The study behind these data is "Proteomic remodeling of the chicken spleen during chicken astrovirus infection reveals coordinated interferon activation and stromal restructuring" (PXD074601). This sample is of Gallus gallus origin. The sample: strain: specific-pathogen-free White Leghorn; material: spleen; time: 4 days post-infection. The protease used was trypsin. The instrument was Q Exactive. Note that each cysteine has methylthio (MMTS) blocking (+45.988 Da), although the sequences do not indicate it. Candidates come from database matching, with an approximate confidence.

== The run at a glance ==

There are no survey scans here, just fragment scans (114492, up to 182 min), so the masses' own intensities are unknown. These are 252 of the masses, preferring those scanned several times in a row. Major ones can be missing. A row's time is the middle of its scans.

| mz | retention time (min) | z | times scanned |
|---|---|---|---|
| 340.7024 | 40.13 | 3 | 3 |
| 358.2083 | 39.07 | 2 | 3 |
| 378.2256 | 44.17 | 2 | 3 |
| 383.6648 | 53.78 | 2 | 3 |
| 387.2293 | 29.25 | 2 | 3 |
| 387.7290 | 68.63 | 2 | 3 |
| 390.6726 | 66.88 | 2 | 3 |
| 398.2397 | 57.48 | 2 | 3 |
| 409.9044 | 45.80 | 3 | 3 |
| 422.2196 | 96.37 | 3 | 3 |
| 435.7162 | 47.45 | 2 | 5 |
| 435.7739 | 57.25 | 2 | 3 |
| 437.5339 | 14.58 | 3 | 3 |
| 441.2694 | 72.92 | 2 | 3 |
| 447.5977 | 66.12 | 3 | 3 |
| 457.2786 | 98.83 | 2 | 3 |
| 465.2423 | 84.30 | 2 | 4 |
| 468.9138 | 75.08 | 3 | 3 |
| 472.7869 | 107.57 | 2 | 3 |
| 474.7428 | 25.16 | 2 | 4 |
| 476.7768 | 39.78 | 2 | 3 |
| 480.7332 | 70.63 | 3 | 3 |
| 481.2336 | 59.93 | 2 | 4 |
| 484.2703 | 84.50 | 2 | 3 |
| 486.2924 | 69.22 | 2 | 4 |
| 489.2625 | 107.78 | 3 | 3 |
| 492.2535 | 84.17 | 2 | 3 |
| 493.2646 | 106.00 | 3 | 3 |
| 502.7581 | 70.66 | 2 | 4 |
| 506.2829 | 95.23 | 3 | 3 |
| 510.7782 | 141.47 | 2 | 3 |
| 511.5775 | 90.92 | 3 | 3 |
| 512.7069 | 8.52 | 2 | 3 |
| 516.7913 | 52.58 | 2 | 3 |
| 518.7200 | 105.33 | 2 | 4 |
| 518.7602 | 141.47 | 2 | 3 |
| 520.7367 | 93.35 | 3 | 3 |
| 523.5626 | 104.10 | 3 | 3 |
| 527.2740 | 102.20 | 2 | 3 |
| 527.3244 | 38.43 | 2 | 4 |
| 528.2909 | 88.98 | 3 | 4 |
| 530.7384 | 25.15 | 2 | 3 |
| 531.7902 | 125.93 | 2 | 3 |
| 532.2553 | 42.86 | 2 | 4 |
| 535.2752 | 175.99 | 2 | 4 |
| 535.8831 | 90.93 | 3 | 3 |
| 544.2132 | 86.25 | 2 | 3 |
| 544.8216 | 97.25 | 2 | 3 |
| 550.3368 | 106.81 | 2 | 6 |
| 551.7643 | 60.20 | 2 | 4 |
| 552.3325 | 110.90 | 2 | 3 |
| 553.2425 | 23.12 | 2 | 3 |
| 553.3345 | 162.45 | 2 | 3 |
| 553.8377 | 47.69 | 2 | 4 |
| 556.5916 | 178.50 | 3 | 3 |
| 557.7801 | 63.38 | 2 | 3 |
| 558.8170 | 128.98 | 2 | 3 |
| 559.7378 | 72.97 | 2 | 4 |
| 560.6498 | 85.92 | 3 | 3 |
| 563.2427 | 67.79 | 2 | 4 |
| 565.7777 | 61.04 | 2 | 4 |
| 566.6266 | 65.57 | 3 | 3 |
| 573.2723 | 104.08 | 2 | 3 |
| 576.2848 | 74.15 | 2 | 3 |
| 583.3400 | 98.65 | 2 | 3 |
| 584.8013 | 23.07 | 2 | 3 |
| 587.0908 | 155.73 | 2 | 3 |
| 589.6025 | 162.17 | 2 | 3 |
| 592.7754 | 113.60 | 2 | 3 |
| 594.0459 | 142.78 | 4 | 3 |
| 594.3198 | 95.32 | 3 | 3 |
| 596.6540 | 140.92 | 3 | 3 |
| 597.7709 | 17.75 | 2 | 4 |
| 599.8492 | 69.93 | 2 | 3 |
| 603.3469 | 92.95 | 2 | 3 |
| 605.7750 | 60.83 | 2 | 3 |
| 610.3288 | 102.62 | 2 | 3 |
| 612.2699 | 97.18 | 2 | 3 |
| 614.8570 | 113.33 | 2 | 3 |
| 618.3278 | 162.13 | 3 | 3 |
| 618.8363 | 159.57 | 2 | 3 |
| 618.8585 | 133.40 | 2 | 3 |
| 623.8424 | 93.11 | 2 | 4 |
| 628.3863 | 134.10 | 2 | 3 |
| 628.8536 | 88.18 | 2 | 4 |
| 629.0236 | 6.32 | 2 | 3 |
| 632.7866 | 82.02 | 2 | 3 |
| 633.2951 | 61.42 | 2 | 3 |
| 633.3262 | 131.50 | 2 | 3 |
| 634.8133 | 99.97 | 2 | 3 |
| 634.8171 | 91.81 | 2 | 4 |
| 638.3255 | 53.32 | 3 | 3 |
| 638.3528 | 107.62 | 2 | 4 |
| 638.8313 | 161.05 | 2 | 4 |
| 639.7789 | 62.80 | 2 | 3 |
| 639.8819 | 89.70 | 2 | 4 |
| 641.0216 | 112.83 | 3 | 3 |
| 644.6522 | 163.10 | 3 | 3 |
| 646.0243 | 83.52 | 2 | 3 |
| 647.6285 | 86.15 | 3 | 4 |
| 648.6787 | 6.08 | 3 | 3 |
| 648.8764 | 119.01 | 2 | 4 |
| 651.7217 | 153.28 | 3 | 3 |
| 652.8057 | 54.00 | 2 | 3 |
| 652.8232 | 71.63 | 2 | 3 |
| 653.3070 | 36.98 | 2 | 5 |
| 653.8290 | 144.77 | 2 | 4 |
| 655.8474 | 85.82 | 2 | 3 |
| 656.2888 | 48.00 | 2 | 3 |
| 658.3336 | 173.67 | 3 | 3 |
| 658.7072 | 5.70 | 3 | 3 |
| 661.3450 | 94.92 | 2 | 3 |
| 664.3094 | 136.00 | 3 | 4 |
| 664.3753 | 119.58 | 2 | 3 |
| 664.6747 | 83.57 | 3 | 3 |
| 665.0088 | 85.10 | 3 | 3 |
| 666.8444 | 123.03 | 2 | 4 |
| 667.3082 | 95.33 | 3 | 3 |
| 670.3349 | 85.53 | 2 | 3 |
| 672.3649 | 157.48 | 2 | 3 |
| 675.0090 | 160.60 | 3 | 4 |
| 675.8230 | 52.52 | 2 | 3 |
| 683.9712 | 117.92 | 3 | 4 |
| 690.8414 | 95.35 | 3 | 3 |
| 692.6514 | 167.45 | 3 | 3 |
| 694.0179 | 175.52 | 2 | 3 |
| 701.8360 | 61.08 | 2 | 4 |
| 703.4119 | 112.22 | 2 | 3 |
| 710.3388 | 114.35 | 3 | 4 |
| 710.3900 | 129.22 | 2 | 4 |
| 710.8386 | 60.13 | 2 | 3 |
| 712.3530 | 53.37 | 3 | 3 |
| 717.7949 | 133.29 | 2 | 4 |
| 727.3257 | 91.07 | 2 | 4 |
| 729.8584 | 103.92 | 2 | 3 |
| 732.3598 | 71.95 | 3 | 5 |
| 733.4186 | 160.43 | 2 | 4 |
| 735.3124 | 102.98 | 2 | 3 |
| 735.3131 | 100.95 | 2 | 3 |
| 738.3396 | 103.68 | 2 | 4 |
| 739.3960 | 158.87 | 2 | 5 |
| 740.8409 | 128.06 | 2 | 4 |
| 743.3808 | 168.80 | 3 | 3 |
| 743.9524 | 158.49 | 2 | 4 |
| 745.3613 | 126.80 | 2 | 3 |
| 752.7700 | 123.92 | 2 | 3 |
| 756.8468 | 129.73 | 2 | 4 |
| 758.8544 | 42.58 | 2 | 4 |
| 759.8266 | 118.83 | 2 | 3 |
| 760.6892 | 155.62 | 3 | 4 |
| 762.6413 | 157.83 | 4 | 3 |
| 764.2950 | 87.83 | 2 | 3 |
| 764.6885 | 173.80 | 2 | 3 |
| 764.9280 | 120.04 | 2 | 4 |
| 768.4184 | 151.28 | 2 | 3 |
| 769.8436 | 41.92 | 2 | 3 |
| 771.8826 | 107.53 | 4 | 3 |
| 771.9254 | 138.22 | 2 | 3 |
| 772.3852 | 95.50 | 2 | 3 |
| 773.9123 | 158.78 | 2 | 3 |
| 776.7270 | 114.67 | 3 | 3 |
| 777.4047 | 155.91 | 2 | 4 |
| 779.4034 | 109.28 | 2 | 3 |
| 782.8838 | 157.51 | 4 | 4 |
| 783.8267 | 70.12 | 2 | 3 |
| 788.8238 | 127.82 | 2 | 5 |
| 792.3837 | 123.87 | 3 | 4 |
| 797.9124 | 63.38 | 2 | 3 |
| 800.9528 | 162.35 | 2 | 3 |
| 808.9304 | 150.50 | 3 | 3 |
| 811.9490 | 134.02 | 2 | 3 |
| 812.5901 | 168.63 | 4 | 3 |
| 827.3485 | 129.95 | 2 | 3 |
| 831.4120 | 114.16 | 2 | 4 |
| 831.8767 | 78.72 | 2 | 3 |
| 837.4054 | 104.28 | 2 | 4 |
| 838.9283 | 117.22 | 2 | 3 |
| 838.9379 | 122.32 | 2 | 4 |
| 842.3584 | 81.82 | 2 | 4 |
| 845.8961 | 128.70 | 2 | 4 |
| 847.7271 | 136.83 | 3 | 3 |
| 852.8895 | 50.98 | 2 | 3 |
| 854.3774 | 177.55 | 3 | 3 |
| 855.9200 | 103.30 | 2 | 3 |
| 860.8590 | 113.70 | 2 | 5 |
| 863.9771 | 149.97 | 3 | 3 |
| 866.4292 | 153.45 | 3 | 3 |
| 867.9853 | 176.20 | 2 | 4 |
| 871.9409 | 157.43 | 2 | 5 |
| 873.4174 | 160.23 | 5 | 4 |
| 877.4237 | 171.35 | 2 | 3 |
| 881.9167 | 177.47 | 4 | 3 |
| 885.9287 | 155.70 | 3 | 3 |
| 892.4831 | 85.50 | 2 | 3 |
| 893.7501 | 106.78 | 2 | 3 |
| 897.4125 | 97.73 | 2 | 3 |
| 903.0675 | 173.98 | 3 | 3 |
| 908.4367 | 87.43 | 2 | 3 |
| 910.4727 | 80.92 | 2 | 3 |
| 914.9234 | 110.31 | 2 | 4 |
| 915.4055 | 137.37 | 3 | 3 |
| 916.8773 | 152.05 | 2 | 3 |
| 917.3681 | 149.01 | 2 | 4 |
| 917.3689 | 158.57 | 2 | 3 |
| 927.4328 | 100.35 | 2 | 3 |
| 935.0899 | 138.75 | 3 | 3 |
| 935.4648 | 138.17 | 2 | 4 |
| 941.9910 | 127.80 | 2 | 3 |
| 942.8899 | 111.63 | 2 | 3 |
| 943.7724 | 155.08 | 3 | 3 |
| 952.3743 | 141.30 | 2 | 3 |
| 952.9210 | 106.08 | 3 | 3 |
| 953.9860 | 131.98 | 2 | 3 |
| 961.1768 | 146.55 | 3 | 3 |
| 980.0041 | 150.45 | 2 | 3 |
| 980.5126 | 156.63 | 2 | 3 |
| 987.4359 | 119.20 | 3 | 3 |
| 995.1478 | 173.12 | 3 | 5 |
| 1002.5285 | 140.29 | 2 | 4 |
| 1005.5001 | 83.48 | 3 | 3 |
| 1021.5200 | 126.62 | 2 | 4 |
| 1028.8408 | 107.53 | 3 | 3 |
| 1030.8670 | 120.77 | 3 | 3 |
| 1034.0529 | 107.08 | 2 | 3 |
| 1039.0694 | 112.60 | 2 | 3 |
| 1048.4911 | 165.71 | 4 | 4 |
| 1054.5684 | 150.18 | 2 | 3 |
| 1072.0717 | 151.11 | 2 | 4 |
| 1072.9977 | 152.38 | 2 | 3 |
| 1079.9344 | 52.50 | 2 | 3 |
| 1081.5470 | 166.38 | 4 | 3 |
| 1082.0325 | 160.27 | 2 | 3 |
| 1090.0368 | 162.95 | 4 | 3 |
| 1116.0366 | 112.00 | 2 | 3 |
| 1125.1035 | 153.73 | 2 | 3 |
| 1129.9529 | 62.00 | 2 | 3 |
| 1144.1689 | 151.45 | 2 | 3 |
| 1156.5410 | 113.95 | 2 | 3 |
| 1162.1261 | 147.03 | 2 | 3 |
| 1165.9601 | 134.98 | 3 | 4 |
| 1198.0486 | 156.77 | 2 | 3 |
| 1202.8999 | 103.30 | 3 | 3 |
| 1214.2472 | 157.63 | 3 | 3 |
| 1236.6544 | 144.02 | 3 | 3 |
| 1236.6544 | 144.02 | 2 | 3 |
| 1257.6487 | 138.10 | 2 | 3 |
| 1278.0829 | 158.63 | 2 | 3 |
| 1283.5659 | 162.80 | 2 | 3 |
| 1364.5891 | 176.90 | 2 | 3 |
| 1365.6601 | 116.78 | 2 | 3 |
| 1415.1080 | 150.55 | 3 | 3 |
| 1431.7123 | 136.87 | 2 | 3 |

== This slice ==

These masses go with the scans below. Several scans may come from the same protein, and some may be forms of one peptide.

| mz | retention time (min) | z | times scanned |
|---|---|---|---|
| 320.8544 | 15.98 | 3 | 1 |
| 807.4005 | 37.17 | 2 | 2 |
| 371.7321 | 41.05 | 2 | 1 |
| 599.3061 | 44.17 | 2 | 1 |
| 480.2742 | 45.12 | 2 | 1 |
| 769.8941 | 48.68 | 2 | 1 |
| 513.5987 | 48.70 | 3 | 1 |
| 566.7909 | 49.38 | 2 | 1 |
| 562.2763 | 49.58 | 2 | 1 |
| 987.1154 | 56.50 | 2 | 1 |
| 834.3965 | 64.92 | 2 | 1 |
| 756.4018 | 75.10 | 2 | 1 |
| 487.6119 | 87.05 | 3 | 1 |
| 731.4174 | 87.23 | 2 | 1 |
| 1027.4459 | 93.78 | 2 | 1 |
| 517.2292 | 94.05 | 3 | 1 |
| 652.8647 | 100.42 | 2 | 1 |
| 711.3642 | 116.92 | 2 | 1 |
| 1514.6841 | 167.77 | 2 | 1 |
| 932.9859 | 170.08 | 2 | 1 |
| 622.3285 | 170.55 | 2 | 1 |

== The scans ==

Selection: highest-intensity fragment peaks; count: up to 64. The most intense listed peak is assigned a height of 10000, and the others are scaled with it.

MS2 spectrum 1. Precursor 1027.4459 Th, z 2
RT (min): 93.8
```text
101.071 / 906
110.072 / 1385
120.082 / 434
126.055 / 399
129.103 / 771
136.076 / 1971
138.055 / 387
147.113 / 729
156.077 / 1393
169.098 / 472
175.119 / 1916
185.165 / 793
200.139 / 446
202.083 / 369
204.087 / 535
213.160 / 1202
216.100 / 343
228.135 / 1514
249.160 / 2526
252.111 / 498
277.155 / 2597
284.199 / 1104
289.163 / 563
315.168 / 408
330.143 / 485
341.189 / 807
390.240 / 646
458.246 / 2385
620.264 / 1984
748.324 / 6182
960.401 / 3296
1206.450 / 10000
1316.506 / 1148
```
Marked peaks:
* 175.119 = y1
* 620.264 = y5
* 748.324 = y7
* 960.401 = y9
* 1206.450 = y11
* 277.155 = b2
* 390.240 = b3
* 249.160 = a2
* 169.098 = internal AP
* 200.139 = internal IN-CO
* 202.083 = internal NS
* 228.135 = internal IN
* 315.168 = internal INS
* 330.143 = internal NSQ
* 101.071 = Q immonium
* 136.076 = Y immonium
Best candidate: YIINSQQPCPN[+0.9840]GAPACQR at M+1
Match confidence: medium
Protein: Multimerin 2 (MMRN2, A0A8V0YE35), if the peptide is right

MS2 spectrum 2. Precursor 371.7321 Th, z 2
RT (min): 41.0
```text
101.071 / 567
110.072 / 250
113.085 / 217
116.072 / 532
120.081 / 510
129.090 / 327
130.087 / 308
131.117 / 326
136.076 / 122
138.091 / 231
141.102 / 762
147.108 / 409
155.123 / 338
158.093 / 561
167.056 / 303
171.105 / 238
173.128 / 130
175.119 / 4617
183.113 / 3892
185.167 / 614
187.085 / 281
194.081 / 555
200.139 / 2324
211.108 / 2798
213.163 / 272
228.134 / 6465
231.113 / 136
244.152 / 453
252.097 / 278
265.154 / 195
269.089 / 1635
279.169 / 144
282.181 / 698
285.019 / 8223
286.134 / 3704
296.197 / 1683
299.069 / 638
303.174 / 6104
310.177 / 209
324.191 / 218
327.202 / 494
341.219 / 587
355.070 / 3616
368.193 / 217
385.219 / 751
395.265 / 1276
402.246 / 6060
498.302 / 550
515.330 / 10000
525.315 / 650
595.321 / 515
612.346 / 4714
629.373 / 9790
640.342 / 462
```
Marked peaks: none
Best candidate: no confident match

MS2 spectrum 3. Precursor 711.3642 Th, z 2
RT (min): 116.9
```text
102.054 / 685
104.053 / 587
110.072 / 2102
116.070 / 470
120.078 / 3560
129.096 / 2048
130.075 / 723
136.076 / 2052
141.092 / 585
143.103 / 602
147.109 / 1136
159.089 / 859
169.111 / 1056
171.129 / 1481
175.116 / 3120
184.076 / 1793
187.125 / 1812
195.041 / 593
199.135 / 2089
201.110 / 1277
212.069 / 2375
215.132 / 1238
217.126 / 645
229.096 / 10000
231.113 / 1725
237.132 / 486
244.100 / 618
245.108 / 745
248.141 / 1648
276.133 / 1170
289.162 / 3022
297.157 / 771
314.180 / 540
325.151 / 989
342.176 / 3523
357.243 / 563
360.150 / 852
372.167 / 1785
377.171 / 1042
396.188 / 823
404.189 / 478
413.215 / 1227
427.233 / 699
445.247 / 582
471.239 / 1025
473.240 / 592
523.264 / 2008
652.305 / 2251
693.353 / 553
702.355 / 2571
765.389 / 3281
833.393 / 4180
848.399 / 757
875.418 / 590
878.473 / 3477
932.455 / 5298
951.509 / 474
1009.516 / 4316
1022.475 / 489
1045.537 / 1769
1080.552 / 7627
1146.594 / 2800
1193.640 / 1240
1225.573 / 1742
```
Marked peaks:
* 523.264 = y4
* 652.305 = y5
* 765.389 = y6
* 878.473 = y7
* 1009.516 = y8
* 1080.552 = y9
* 1193.640 = y10
* 229.096 = b2
* 342.176 = b3
* 413.215 = b4
* 212.069 = b2-NH3
* 325.151 = b3-NH3
* 396.188 = b4-NH3
* 314.180 = a3
* 702.355 = precursor-H2O++
* 102.054 = E immonium
* 104.053 = M immonium
* 136.076 = Y immonium
Best candidate: NNIAMLLEANYR
Match confidence: high
Protein: ATP synthase subunit b (ATP5PB, A0A8V1A4N7)

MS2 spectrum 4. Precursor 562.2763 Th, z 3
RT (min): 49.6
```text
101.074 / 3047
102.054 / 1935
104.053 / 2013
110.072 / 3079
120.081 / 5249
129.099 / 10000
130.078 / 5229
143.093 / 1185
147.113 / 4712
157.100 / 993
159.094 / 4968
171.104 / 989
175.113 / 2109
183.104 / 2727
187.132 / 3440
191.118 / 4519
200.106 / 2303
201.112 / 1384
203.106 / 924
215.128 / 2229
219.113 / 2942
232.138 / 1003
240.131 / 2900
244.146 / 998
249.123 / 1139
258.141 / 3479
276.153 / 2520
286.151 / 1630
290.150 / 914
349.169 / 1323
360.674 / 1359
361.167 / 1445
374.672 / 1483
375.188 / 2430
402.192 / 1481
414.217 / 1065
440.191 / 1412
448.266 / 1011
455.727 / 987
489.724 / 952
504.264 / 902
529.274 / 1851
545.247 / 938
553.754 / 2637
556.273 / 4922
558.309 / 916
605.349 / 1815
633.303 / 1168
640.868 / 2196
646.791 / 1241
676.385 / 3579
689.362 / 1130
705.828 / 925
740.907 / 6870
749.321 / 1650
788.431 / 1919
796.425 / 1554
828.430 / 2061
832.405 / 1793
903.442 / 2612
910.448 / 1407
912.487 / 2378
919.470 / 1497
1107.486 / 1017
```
Marked peaks:
* 147.113 = y1
* 276.153 = y2
* 689.362 = y5
* 788.431 = y6
* 919.470 = y7
* 705.828 = y11-H2O++
* 240.131 = b2-NH3
* 120.081 = b2-H2O++
* 249.123 = b4-NH3++
* 749.321 = b6-NH3
* 374.672 = b6-H2O++
* 440.191 = b7-H2O++
* 489.724 = b8-H2O++
* 1107.486 = b9-NH3
* 553.754 = b9-H2O++
* 646.791 = b10-H2O++
* 556.273 = precursor-H2O+++
* 414.217 = internal VQW
* 102.054 = E immonium
* 104.053 = M immonium
* 110.072 = H immonium
* 159.094 = W immonium
Best candidate: QKEQDHMVQWVEK
Match confidence: fairly high
Protein: ATP synthase subunit b (ATP5PB, A0A8V1A4N7)
Apparently also in the isolation window: AFAAQEDLEK (2+, m/z 561.28): b2 219.113, b3 290.150, y4 504.264, y7 832.405, y8 903.442

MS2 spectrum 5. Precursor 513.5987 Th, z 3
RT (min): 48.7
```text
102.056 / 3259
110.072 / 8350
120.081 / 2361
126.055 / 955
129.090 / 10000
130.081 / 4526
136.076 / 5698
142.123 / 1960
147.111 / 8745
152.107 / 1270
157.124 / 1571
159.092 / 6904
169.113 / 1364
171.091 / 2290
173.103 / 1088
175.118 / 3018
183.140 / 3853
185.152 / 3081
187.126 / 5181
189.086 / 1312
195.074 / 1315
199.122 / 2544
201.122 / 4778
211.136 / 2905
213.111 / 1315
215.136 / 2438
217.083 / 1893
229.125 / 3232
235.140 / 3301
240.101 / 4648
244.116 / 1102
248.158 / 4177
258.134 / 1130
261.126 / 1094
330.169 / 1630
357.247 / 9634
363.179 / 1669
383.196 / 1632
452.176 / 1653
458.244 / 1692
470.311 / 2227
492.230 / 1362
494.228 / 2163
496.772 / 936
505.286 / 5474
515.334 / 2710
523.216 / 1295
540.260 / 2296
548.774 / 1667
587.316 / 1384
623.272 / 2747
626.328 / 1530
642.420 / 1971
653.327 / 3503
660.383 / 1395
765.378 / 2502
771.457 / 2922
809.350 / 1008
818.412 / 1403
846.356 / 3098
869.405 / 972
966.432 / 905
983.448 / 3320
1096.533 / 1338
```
Marked peaks:
* 147.111 = y1
* 626.328 = y5
* 869.405 = y7
* 983.448 = y8
* 492.230 = y8++
* 1096.533 = y9
* 548.774 = y9++
* 215.136 = b2
* 330.169 = b3
* 966.432 = y8-NH3
* 540.260 = y9-NH3++
* 102.056 = E immonium
* 110.072 = H immonium
Best candidate: LTDIINNEHENVK
Match confidence: high
Protein: Glycerol-3-phosphate dehydrogenase [NAD(+)] (GPD1L, F1P0W8)

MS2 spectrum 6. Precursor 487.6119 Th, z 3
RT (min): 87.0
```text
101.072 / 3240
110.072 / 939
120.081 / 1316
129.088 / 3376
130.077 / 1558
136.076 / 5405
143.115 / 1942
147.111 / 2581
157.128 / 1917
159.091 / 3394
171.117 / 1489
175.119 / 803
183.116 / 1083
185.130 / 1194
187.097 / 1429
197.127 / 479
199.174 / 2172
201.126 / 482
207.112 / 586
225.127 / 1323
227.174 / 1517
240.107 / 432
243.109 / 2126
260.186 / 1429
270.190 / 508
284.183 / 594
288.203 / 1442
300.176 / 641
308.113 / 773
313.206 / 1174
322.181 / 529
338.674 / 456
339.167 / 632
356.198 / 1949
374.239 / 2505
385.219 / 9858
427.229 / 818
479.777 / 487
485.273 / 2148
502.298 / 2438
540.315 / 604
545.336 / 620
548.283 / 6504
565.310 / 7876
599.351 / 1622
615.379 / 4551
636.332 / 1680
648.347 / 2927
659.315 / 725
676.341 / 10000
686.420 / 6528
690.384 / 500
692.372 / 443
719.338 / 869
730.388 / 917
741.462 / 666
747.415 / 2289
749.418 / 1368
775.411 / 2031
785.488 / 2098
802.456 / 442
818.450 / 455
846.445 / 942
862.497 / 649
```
Marked peaks:
* 147.111 = y1
* 374.239 = y3
* 502.298 = y4
* 615.379 = y5
* 686.420 = y6
* 785.488 = y7
* 270.190 = b2
* 385.219 = b3
* 548.283 = b4
* 676.341 = b5
* 338.674 = b5++
* 775.411 = b6
* 846.445 = b7
* 485.273 = y4-NH3
* 659.315 = b5-NH3
* 648.347 = a5
* 747.415 = a6
* 818.450 = a7
* 185.130 = internal AL
* 243.109 = internal QN
* 427.229 = internal ALQN
* 101.072 = Q immonium
* 136.076 = Y immonium
Best candidate: RLDYQVALQNLK
Match confidence: high
Protein: ATP synthase subunit b (ATP5PB, A0A8V1A4N7)

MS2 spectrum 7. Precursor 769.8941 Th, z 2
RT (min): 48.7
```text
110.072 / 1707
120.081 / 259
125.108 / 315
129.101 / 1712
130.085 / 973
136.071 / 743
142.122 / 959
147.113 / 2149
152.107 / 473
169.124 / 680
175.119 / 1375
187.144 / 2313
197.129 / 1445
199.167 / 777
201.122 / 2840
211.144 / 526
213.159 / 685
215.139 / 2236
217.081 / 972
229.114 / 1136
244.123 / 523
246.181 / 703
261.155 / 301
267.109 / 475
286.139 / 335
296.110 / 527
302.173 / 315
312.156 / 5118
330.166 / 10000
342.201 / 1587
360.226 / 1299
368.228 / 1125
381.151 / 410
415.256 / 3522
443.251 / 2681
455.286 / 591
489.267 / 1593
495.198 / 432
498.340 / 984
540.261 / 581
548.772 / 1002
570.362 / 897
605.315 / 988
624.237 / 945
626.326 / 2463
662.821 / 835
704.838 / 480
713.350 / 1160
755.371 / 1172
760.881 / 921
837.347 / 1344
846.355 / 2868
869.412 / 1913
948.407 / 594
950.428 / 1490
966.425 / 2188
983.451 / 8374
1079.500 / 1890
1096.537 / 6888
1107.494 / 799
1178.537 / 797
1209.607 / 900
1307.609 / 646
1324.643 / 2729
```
Same neutral mass as scan 5, in a different charge state and at about the same time. Recurring here: scan 5's b2, b3, y1, y5, y7, y8, y9 and y9++.
Marked peaks:
* 147.113 = y1
* 246.181 = y2
* 360.226 = y3
* 489.267 = y4
* 626.326 = y5
* 755.371 = y6
* 869.412 = y7
* 983.451 = y8
* 1096.537 = y9
* 548.772 = y9++
* 605.315 = y10++
* 1324.643 = y11
* 662.821 = y11++
* 713.350 = y12++
* 215.139 = b2
* 330.166 = b3
* 443.251 = b4
* 129.101 = y1-H2O
* 130.085 = y1-NH3
* 966.425 = y8-NH3
* 540.261 = y9-NH3++
* 704.838 = y12-NH3++
* 197.129 = b2-H2O
* 312.156 = b3-H2O
* 187.144 = a2
* 302.173 = a3
* 415.256 = a4
* 760.881 = precursor-H2O++
* 217.081 = internal TD
* 267.109 = internal EH
* 342.201 = internal DII
* 381.151 = internal NEH
* 495.198 = internal NNEH
* 110.072 = H immonium
Best candidate: LTDIINNEHENVK
Match confidence: high
Protein: Glycerol-3-phosphate dehydrogenase [NAD(+)] (GPD1L, F1P0W8)

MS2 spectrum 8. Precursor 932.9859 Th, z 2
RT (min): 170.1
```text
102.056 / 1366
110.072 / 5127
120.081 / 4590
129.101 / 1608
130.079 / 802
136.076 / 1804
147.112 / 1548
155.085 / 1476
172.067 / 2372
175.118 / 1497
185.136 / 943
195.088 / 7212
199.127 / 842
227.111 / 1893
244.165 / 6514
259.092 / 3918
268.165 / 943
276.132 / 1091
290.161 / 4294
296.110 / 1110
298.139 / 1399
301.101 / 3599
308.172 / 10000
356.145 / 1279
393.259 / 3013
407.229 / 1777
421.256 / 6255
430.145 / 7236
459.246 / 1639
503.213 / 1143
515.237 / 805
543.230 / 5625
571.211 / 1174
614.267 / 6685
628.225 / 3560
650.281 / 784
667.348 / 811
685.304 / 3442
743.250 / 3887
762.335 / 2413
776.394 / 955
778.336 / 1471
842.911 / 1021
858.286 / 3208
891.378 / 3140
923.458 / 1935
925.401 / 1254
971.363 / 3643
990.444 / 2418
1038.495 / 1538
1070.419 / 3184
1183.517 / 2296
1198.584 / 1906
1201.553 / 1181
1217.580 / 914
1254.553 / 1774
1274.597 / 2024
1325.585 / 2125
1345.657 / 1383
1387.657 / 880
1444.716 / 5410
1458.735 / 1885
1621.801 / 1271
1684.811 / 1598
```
Marked peaks:
* 147.112 = y1
* 244.165 = y2
* 407.229 = y3
* 1444.716 = y11
* 195.088 = b2
* 308.172 = b3
* 421.256 = b4
* 776.394 = b7
* 923.458 = b8
* 1198.584 = b10
* 1345.657 = b11
* 1458.735 = b12
* 1621.801 = b13
* 129.101 = y1-H2O
* 290.161 = b3-H2O
* 393.259 = a4
* 356.145 = internal PEE
* 503.213 = internal PEEF
* 650.281 = internal PEEFF
* 778.336 = internal PEEFFQ
* 102.056 = E immonium
* 110.072 = H immonium
* 120.081 = F immonium
* 136.076 = Y immonium
Best candidate: HGLIPEEFFQFLYPK
Match confidence: high
Protein: ATP synthase subunit b (ATP5PB, A0A8V1A4N7)
Apparently also in the isolation window: ICDPGLTSFEPEALGNLVEGMDFHR (3+, m/z 931.76): y1 175.118, y3 459.246, y6 762.335, y7 891.378, y8 990.444, y10 1217.580, y11 1274.597, y15 1684.811

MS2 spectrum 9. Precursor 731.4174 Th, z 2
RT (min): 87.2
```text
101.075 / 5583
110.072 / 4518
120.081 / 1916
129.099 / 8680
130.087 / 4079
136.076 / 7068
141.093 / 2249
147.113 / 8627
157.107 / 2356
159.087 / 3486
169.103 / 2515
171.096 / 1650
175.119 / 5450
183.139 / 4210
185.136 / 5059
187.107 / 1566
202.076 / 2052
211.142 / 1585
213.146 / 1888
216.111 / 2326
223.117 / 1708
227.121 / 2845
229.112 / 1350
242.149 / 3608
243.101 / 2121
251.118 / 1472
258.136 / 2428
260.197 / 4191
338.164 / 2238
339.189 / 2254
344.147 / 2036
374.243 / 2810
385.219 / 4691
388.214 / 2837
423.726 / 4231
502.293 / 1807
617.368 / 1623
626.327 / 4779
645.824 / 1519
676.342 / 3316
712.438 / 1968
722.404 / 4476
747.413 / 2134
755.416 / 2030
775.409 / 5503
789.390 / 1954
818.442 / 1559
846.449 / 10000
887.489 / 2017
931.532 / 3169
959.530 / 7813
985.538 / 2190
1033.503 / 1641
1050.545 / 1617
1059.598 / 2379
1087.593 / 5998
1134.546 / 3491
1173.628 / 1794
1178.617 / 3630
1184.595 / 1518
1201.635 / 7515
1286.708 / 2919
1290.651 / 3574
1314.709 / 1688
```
Marked peaks:
* 147.113 = y1
* 260.197 = y2
* 374.243 = y3
* 502.293 = y4
* 385.219 = b3
* 676.342 = b5
* 775.409 = b6
* 846.449 = b7
* 423.726 = b7++
* 959.530 = b8
* 1087.593 = b9
* 1201.635 = b10
* 1314.709 = b11
* 130.087 = y1-NH3
* 1173.628 = y10-H2O
* 1286.708 = y11-H2O
* 1184.595 = b10-NH3
* 747.413 = a6
* 931.532 = a8
* 1059.598 = a9
* 722.404 = precursor-NH3++
* 242.149 = internal LQ
* 136.076 = Y immonium
Best candidate: RLDYQVALQNLK at M+1
Match confidence: high
Protein: ATP synthase subunit b (ATP5PB, A0A8V1A4N7)

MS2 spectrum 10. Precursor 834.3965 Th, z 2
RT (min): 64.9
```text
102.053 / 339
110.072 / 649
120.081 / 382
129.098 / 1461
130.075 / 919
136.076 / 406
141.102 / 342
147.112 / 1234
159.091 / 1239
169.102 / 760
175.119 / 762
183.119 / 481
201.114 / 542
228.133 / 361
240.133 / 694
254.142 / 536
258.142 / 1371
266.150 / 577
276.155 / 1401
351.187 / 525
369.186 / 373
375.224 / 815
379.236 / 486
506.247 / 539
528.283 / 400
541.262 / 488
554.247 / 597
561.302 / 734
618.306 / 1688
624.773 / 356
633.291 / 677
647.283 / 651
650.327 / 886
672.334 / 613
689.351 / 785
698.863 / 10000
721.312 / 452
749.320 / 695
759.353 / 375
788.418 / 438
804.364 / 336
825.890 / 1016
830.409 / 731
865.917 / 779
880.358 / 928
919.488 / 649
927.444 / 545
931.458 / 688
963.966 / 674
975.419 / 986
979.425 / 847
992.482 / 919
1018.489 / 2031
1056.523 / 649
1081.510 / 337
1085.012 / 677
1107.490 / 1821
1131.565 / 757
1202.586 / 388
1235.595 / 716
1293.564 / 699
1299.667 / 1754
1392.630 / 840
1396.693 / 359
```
Relative to scan 4, this peptide measures about 17.03 Da lighter. Recurring here: that scan's y1, y2, y5 and y6.
Marked peaks:
* 147.112 = y1
* 276.155 = y2
* 375.224 = y3
* 561.302 = y4
* 689.351 = y5
* 788.418 = y6
* 1056.523 = y8
* 240.133 = b2
* 749.320 = b6
* 880.358 = b7
* 979.425 = b8
* 1107.490 = b9
* 554.247 = b9++
* 1293.564 = b10
* 647.283 = b10++
* 1392.630 = b11
* 258.142 = y2-H2O
* 672.334 = y5-NH3
* 825.890 = precursor-NH3++
* 110.072 = H immonium
* 159.091 = W immonium
Best candidate: [-17.0265]-QKEQDHMVQWVEK
Match confidence: high
Protein: ATP synthase subunit b (ATP5PB, A0A8V1A4N7)

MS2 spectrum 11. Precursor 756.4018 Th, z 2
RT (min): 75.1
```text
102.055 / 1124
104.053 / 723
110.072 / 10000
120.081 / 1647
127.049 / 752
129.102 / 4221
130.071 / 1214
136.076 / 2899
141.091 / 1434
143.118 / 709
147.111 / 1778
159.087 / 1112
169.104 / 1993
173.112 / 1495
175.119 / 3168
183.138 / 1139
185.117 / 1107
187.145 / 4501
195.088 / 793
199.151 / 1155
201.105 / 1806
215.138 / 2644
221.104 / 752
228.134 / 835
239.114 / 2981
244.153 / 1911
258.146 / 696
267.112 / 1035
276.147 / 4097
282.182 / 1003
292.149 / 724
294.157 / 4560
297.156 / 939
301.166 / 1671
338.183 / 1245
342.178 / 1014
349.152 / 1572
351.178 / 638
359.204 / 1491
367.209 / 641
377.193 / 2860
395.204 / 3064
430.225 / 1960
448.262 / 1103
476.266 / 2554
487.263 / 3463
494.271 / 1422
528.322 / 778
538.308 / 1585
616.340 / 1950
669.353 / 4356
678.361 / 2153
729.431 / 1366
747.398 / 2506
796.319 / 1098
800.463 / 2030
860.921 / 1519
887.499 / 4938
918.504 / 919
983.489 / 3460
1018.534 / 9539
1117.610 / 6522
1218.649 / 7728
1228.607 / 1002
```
Marked peaks:
* 175.119 = y1
* 359.204 = y3
* 616.340 = y6
* 729.431 = y7
* 800.463 = y8
* 887.499 = y9
* 1018.534 = y10
* 1117.610 = y11
* 1218.649 = y12
* 678.361 = y13++
* 294.157 = b3
* 395.204 = b4
* 494.271 = b5
* 983.489 = b10
* 669.353 = b14++
* 342.178 = y3-NH3
* 276.147 = b3-H2O
* 377.193 = b4-H2O
* 476.266 = b5-H2O
* 129.102 = a2
* 367.209 = a4
* 747.398 = precursor-H2O++
* 221.104 = internal HT-H2O
* 239.114 = internal HT
* 258.146 = internal SVA
* 338.183 = internal VHT
* 104.053 = M immonium
* 110.072 = H immonium
Best candidate: GVHTVMSALSVAPSR
Match confidence: high
Protein: MICOS complex subunit MIC13 (C19orf70, A0A8V1AEZ3)

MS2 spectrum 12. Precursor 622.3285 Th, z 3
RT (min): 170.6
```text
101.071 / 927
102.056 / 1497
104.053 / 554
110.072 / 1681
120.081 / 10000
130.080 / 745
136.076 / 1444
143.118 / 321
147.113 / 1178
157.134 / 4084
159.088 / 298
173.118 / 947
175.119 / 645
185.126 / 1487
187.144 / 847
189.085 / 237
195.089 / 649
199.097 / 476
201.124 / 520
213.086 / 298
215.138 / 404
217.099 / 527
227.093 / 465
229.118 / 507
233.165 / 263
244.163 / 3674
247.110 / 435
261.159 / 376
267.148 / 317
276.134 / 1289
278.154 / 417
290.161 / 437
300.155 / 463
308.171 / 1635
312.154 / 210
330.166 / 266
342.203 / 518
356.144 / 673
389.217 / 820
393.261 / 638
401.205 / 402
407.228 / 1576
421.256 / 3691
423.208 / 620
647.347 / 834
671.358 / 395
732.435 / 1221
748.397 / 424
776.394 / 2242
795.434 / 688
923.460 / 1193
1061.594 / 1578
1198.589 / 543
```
The same neutral mass as scan 8, at another charge and at about the same time. Shared peaks include that scan's b3, b4, b7, b8, b10, y1, y2 and y3.
Marked peaks:
* 147.113 = y1
* 244.163 = y2
* 407.228 = y3
* 795.434 = y6
* 195.089 = b2
* 308.171 = b3
* 421.256 = b4
* 647.347 = b6
* 776.394 = b7
* 923.460 = b8
* 1198.589 = b10
* 389.217 = y3-H2O
* 290.161 = b3-H2O
* 393.261 = a4
* 748.397 = a7
* 233.165 = internal FL-CO
* 261.159 = internal FL
* 276.134 = internal FQ
* 356.144 = internal PEE
* 101.071 = Q immonium
* 102.056 = E immonium
* 110.072 = H immonium
* 120.081 = F immonium
* 136.076 = Y immonium
Best candidate: HGLIPEEFFQFLYPK
Match confidence: high
Protein: ATP synthase subunit b (ATP5PB, A0A8V1A4N7)

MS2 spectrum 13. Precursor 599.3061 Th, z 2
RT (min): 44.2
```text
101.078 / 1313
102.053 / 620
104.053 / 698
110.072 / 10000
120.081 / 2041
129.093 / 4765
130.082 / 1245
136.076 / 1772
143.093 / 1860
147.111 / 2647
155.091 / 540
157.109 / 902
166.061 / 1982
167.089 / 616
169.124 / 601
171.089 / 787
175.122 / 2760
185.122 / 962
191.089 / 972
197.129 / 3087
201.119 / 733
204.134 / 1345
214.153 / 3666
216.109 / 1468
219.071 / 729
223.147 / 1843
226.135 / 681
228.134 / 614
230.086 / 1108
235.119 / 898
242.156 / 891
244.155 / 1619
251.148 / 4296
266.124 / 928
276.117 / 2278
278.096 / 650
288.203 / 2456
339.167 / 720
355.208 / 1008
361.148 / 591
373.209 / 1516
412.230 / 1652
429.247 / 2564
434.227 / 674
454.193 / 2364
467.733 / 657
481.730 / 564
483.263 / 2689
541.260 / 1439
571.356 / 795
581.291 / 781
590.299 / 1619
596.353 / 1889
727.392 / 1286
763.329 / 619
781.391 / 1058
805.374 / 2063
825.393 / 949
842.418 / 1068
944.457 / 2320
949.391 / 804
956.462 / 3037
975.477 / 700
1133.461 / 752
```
Marked peaks:
* 147.111 = y1
* 355.208 = y3
* 412.230 = y4
* 483.263 = y5
* 596.353 = y6
* 727.392 = y7
* 842.418 = y8
* 956.462 = y9
* 339.167 = b3-NH3
* 454.193 = b4-NH3
* 825.393 = b8-H2O
* 481.730 = b9-H2O++
* 214.153 = a2
* 590.299 = precursor-H2O++
* 266.124 = internal AGH
* 104.053 = M immonium
* 110.072 = H immonium
Best candidate: QINDMLAGHAK
Match confidence: high
Protein: Multimerin 2 (MMRN2, A0A8V0YE35)

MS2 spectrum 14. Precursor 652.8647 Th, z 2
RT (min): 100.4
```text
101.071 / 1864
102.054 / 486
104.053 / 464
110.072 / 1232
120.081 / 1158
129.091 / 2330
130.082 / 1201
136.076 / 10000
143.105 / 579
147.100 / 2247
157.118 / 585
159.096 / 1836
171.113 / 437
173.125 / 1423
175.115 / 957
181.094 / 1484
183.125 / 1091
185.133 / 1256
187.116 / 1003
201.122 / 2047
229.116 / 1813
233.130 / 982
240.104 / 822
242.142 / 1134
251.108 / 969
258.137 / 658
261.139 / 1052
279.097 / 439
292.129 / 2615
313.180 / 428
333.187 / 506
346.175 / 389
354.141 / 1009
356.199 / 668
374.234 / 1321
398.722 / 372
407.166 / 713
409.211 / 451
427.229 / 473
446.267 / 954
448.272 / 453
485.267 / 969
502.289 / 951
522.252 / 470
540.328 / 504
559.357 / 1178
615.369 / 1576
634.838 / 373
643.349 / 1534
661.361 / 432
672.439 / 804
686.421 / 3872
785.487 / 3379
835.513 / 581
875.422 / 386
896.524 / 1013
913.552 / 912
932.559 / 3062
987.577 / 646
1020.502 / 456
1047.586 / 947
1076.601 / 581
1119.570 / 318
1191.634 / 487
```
Compared with scan 6, the neutral mass is about 156.10 Da lighter. The peaks in common include that scan's y3, y4, y5, y6 and y7. Shifted by that mass: that scan's b3 to 229.116 (b2 here).
Marked peaks:
* 374.234 = y3
* 502.289 = y4
* 615.369 = y5
* 686.421 = y6
* 785.487 = y7
* 913.552 = y8
* 1076.601 = y9
* 1191.634 = y10
* 229.116 = b2
* 485.267 = y4-NH3
* 896.524 = y8-NH3
* 201.122 = a2
* 427.229 = internal ALQN
* 101.071 = Q immonium
* 136.076 = Y immonium
Best candidate: LDYQVALQNLK
Match confidence: high
Protein: ATP synthase subunit b (ATP5PB, A0A8V1A4N7)

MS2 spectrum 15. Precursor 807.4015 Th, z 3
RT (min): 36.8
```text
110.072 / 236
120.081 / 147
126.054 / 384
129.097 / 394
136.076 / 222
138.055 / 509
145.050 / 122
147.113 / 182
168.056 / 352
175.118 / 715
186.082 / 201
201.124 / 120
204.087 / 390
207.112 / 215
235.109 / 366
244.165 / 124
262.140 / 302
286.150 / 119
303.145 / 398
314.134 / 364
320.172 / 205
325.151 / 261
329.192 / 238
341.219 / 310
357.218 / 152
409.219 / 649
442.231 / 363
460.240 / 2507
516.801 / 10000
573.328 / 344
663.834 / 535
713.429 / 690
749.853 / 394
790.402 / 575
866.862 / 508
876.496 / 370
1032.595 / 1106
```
Marked peaks: none
Best candidate: no peptide assigned

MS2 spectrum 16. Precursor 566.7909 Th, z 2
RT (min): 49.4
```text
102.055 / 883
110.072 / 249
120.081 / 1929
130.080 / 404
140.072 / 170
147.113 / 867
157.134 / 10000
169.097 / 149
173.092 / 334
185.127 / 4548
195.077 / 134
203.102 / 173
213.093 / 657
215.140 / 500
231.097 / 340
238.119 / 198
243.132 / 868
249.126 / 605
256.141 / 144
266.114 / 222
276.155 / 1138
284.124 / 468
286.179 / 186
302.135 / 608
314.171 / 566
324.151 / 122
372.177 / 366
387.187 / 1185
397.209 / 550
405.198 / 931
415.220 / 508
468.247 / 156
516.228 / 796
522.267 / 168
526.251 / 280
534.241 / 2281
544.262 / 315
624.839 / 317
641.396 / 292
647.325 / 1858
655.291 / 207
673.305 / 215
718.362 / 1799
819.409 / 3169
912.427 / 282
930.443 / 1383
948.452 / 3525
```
Marked peaks:
* 147.113 = y1
* 276.155 = y2
* 405.198 = y3
* 534.241 = y4
* 647.325 = y5
* 718.362 = y6
* 819.409 = y7
* 948.452 = y8
* 185.127 = b2
* 314.171 = b3
* 415.220 = b4
* 387.187 = y3-H2O
* 516.228 = y4-H2O
* 930.443 = y8-H2O
* 522.267 = y9-H2O++
* 397.209 = b4-H2O
* 468.247 = b5-H2O
* 157.134 = a2
* 286.179 = a3
* 173.092 = internal TA
* 203.102 = internal ET-CO
* 215.140 = internal LE-CO
* 231.097 = internal ET
* 243.132 = internal LE
* 284.124 = internal ETA-H2O
* 302.135 = internal ETA
* 372.177 = internal IEE
* 102.055 = E immonium
Best candidate: ALETAIEEEK
Match confidence: high
Protein: ATP synthase subunit b (ATP5PB, A0A8V1A4N7)

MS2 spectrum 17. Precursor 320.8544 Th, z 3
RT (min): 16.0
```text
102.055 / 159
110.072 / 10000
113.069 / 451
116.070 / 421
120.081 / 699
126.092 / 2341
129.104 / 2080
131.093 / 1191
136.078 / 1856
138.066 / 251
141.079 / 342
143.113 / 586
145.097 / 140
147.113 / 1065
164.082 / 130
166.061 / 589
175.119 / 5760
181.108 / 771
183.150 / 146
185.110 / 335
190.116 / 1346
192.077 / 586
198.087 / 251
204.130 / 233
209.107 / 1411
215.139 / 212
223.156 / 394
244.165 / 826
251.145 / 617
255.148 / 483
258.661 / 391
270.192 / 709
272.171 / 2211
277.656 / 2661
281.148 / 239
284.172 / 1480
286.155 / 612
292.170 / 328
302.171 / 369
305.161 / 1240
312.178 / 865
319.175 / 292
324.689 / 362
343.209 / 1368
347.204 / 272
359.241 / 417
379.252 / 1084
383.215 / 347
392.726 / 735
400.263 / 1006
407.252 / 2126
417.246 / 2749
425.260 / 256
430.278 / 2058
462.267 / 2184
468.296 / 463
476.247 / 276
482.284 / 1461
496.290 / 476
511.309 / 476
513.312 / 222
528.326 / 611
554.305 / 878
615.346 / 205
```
Marked peaks:
* 175.119 = y1
* 417.246 = y3
* 554.305 = y4
* 277.656 = y4++
* 270.192 = b2
* 407.252 = b3
* 204.130 = b3++
* 286.155 = y2-H2O
* 379.252 = a3
* 102.055 = E immonium
* 110.072 = H immonium
Best candidate: RLHHLER
Match confidence: medium
Protein: Multimerin 2 (MMRN2, A0A8V0YE35), if the peptide is right

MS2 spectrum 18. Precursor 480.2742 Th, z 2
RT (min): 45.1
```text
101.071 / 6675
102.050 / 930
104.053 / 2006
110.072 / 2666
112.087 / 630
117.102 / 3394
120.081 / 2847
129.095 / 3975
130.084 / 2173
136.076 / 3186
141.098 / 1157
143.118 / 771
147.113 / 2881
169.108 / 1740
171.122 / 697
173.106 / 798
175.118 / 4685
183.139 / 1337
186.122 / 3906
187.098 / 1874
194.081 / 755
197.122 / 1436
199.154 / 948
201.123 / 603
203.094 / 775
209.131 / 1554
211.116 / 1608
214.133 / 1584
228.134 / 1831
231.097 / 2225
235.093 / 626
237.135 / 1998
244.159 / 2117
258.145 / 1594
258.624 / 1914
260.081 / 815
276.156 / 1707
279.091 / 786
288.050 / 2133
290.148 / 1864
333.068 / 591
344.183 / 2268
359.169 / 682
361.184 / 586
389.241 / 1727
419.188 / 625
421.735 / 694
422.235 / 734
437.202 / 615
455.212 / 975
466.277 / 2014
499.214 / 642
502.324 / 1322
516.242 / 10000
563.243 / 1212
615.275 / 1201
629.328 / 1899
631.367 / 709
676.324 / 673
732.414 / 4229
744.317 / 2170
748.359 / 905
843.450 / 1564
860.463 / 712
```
Marked peaks:
* 147.113 = y1
* 276.156 = y2
* 389.241 = y3
* 502.324 = y4
* 631.367 = y5
* 732.414 = y6
* 228.134 = b2
* 258.145 = y2-H2O
* 843.450 = y7-NH3
* 421.735 = y7-H2O++
* 101.071 = Q immonium
* 422.235 = y7-H2O++ isotope
Best candidate: VQTELLEK
Match confidence: high
Protein: Multimerin 2 (MMRN2, A0A8V0YE35)

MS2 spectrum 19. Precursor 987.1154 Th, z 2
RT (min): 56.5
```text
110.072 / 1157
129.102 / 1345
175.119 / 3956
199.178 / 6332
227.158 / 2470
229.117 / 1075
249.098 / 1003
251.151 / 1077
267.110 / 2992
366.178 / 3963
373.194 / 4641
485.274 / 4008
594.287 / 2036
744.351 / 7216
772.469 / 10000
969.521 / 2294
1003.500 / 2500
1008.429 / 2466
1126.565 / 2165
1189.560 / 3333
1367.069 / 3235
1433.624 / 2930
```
Marked peaks: none
Best candidate: no confident match

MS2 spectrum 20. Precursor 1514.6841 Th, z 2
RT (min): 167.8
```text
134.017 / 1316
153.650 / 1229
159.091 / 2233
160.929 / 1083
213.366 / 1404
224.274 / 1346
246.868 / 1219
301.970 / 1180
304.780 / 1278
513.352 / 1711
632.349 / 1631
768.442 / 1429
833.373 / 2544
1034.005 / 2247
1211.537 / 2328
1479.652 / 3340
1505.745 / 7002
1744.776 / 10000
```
Marked peaks:
* 833.373 = y7
* 1479.652 = y13
* 159.091 = W immonium
Best candidate: EWTSYMGWELPPAPSLDFSPSDSWNK at M+1
Match confidence: low
Protein: MICOS complex subunit MIC13 (C19orf70, A0A8V1AEZ3), if the peptide is right

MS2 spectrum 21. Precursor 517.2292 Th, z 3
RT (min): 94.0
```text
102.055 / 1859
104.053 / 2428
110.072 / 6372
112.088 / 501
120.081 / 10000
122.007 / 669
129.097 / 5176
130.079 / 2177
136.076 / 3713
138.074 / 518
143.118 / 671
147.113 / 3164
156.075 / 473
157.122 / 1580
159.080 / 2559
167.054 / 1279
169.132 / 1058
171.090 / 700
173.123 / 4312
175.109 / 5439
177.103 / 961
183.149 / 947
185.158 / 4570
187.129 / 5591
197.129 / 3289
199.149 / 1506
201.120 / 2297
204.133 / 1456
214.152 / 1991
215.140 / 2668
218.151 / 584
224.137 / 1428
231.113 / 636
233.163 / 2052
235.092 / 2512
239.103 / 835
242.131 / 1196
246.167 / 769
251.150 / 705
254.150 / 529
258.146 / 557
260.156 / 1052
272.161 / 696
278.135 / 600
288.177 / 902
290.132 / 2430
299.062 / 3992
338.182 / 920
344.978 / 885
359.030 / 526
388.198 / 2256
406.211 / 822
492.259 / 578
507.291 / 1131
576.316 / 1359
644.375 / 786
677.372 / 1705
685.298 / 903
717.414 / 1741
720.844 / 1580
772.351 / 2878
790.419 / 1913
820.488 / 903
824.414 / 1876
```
Marked peaks: none
Best candidate: no confident match

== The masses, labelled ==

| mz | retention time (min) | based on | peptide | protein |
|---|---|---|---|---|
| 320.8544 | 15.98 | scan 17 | RLHHLER (uncertain) | MMRN2, if the peptide is right |
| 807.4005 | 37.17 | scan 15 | not assigned | - |
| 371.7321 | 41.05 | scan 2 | not assigned | - |
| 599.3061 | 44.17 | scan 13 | QINDMLAGHAK | MMRN2 |
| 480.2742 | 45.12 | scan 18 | VQTELLEK | MMRN2 |
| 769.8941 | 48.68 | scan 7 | LTDIINNEHENVK | GPD1L |
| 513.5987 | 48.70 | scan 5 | LTDIINNEHENVK | GPD1L |
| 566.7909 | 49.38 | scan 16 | ALETAIEEEK | ATP5PB |
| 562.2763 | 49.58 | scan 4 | QKEQDHMVQWVEK | ATP5PB |
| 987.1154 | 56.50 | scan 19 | not assigned | - |
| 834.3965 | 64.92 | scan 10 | [-17.0265]-QKEQDHMVQWVEK | ATP5PB |
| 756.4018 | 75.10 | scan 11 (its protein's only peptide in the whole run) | GVHTVMSALSVAPSR | C19orf70 (rests on one peptide) |
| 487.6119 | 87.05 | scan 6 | RLDYQVALQNLK | ATP5PB |
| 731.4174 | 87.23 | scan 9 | RLDYQVALQNLK at M+1 | ATP5PB |
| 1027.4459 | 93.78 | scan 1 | YIINSQQPCPN[+0.9840]GAPACQR at M+1 (uncertain) | MMRN2, if the peptide is right |
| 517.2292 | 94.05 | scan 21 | not assigned | - |
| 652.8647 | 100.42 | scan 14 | LDYQVALQNLK | ATP5PB |
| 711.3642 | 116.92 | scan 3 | NNIAMLLEANYR | ATP5PB |
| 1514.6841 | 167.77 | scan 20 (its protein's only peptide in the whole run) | EWTSYMGWELPPAPSLDFSPSDSWNK at M+1 (uncertain) | C19orf70, if the peptide is right (rests on one peptide) |
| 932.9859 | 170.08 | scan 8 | HGLIPEEFFQFLYPK | ATP5PB |
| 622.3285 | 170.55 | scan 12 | HGLIPEEFFQFLYPK | ATP5PB |

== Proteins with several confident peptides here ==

- Scans 3, 4, 6, 8, 9, 10, 12, 14 and 16: 6 peptides of ATP synthase subunit b (ATP5PB, A0A8V1A4N7). These scans cover residues 57-71, 146-155, 173-184, 197-208 and 210-222 of its 254 residues.
- Scans 13 and 18: 2 peptides of Multimerin 2 (MMRN2, A0A8V0YE35). These scans cover residues 371-381 and 820-827 of its 956 residues. Scans 1 and 17 may belong here too.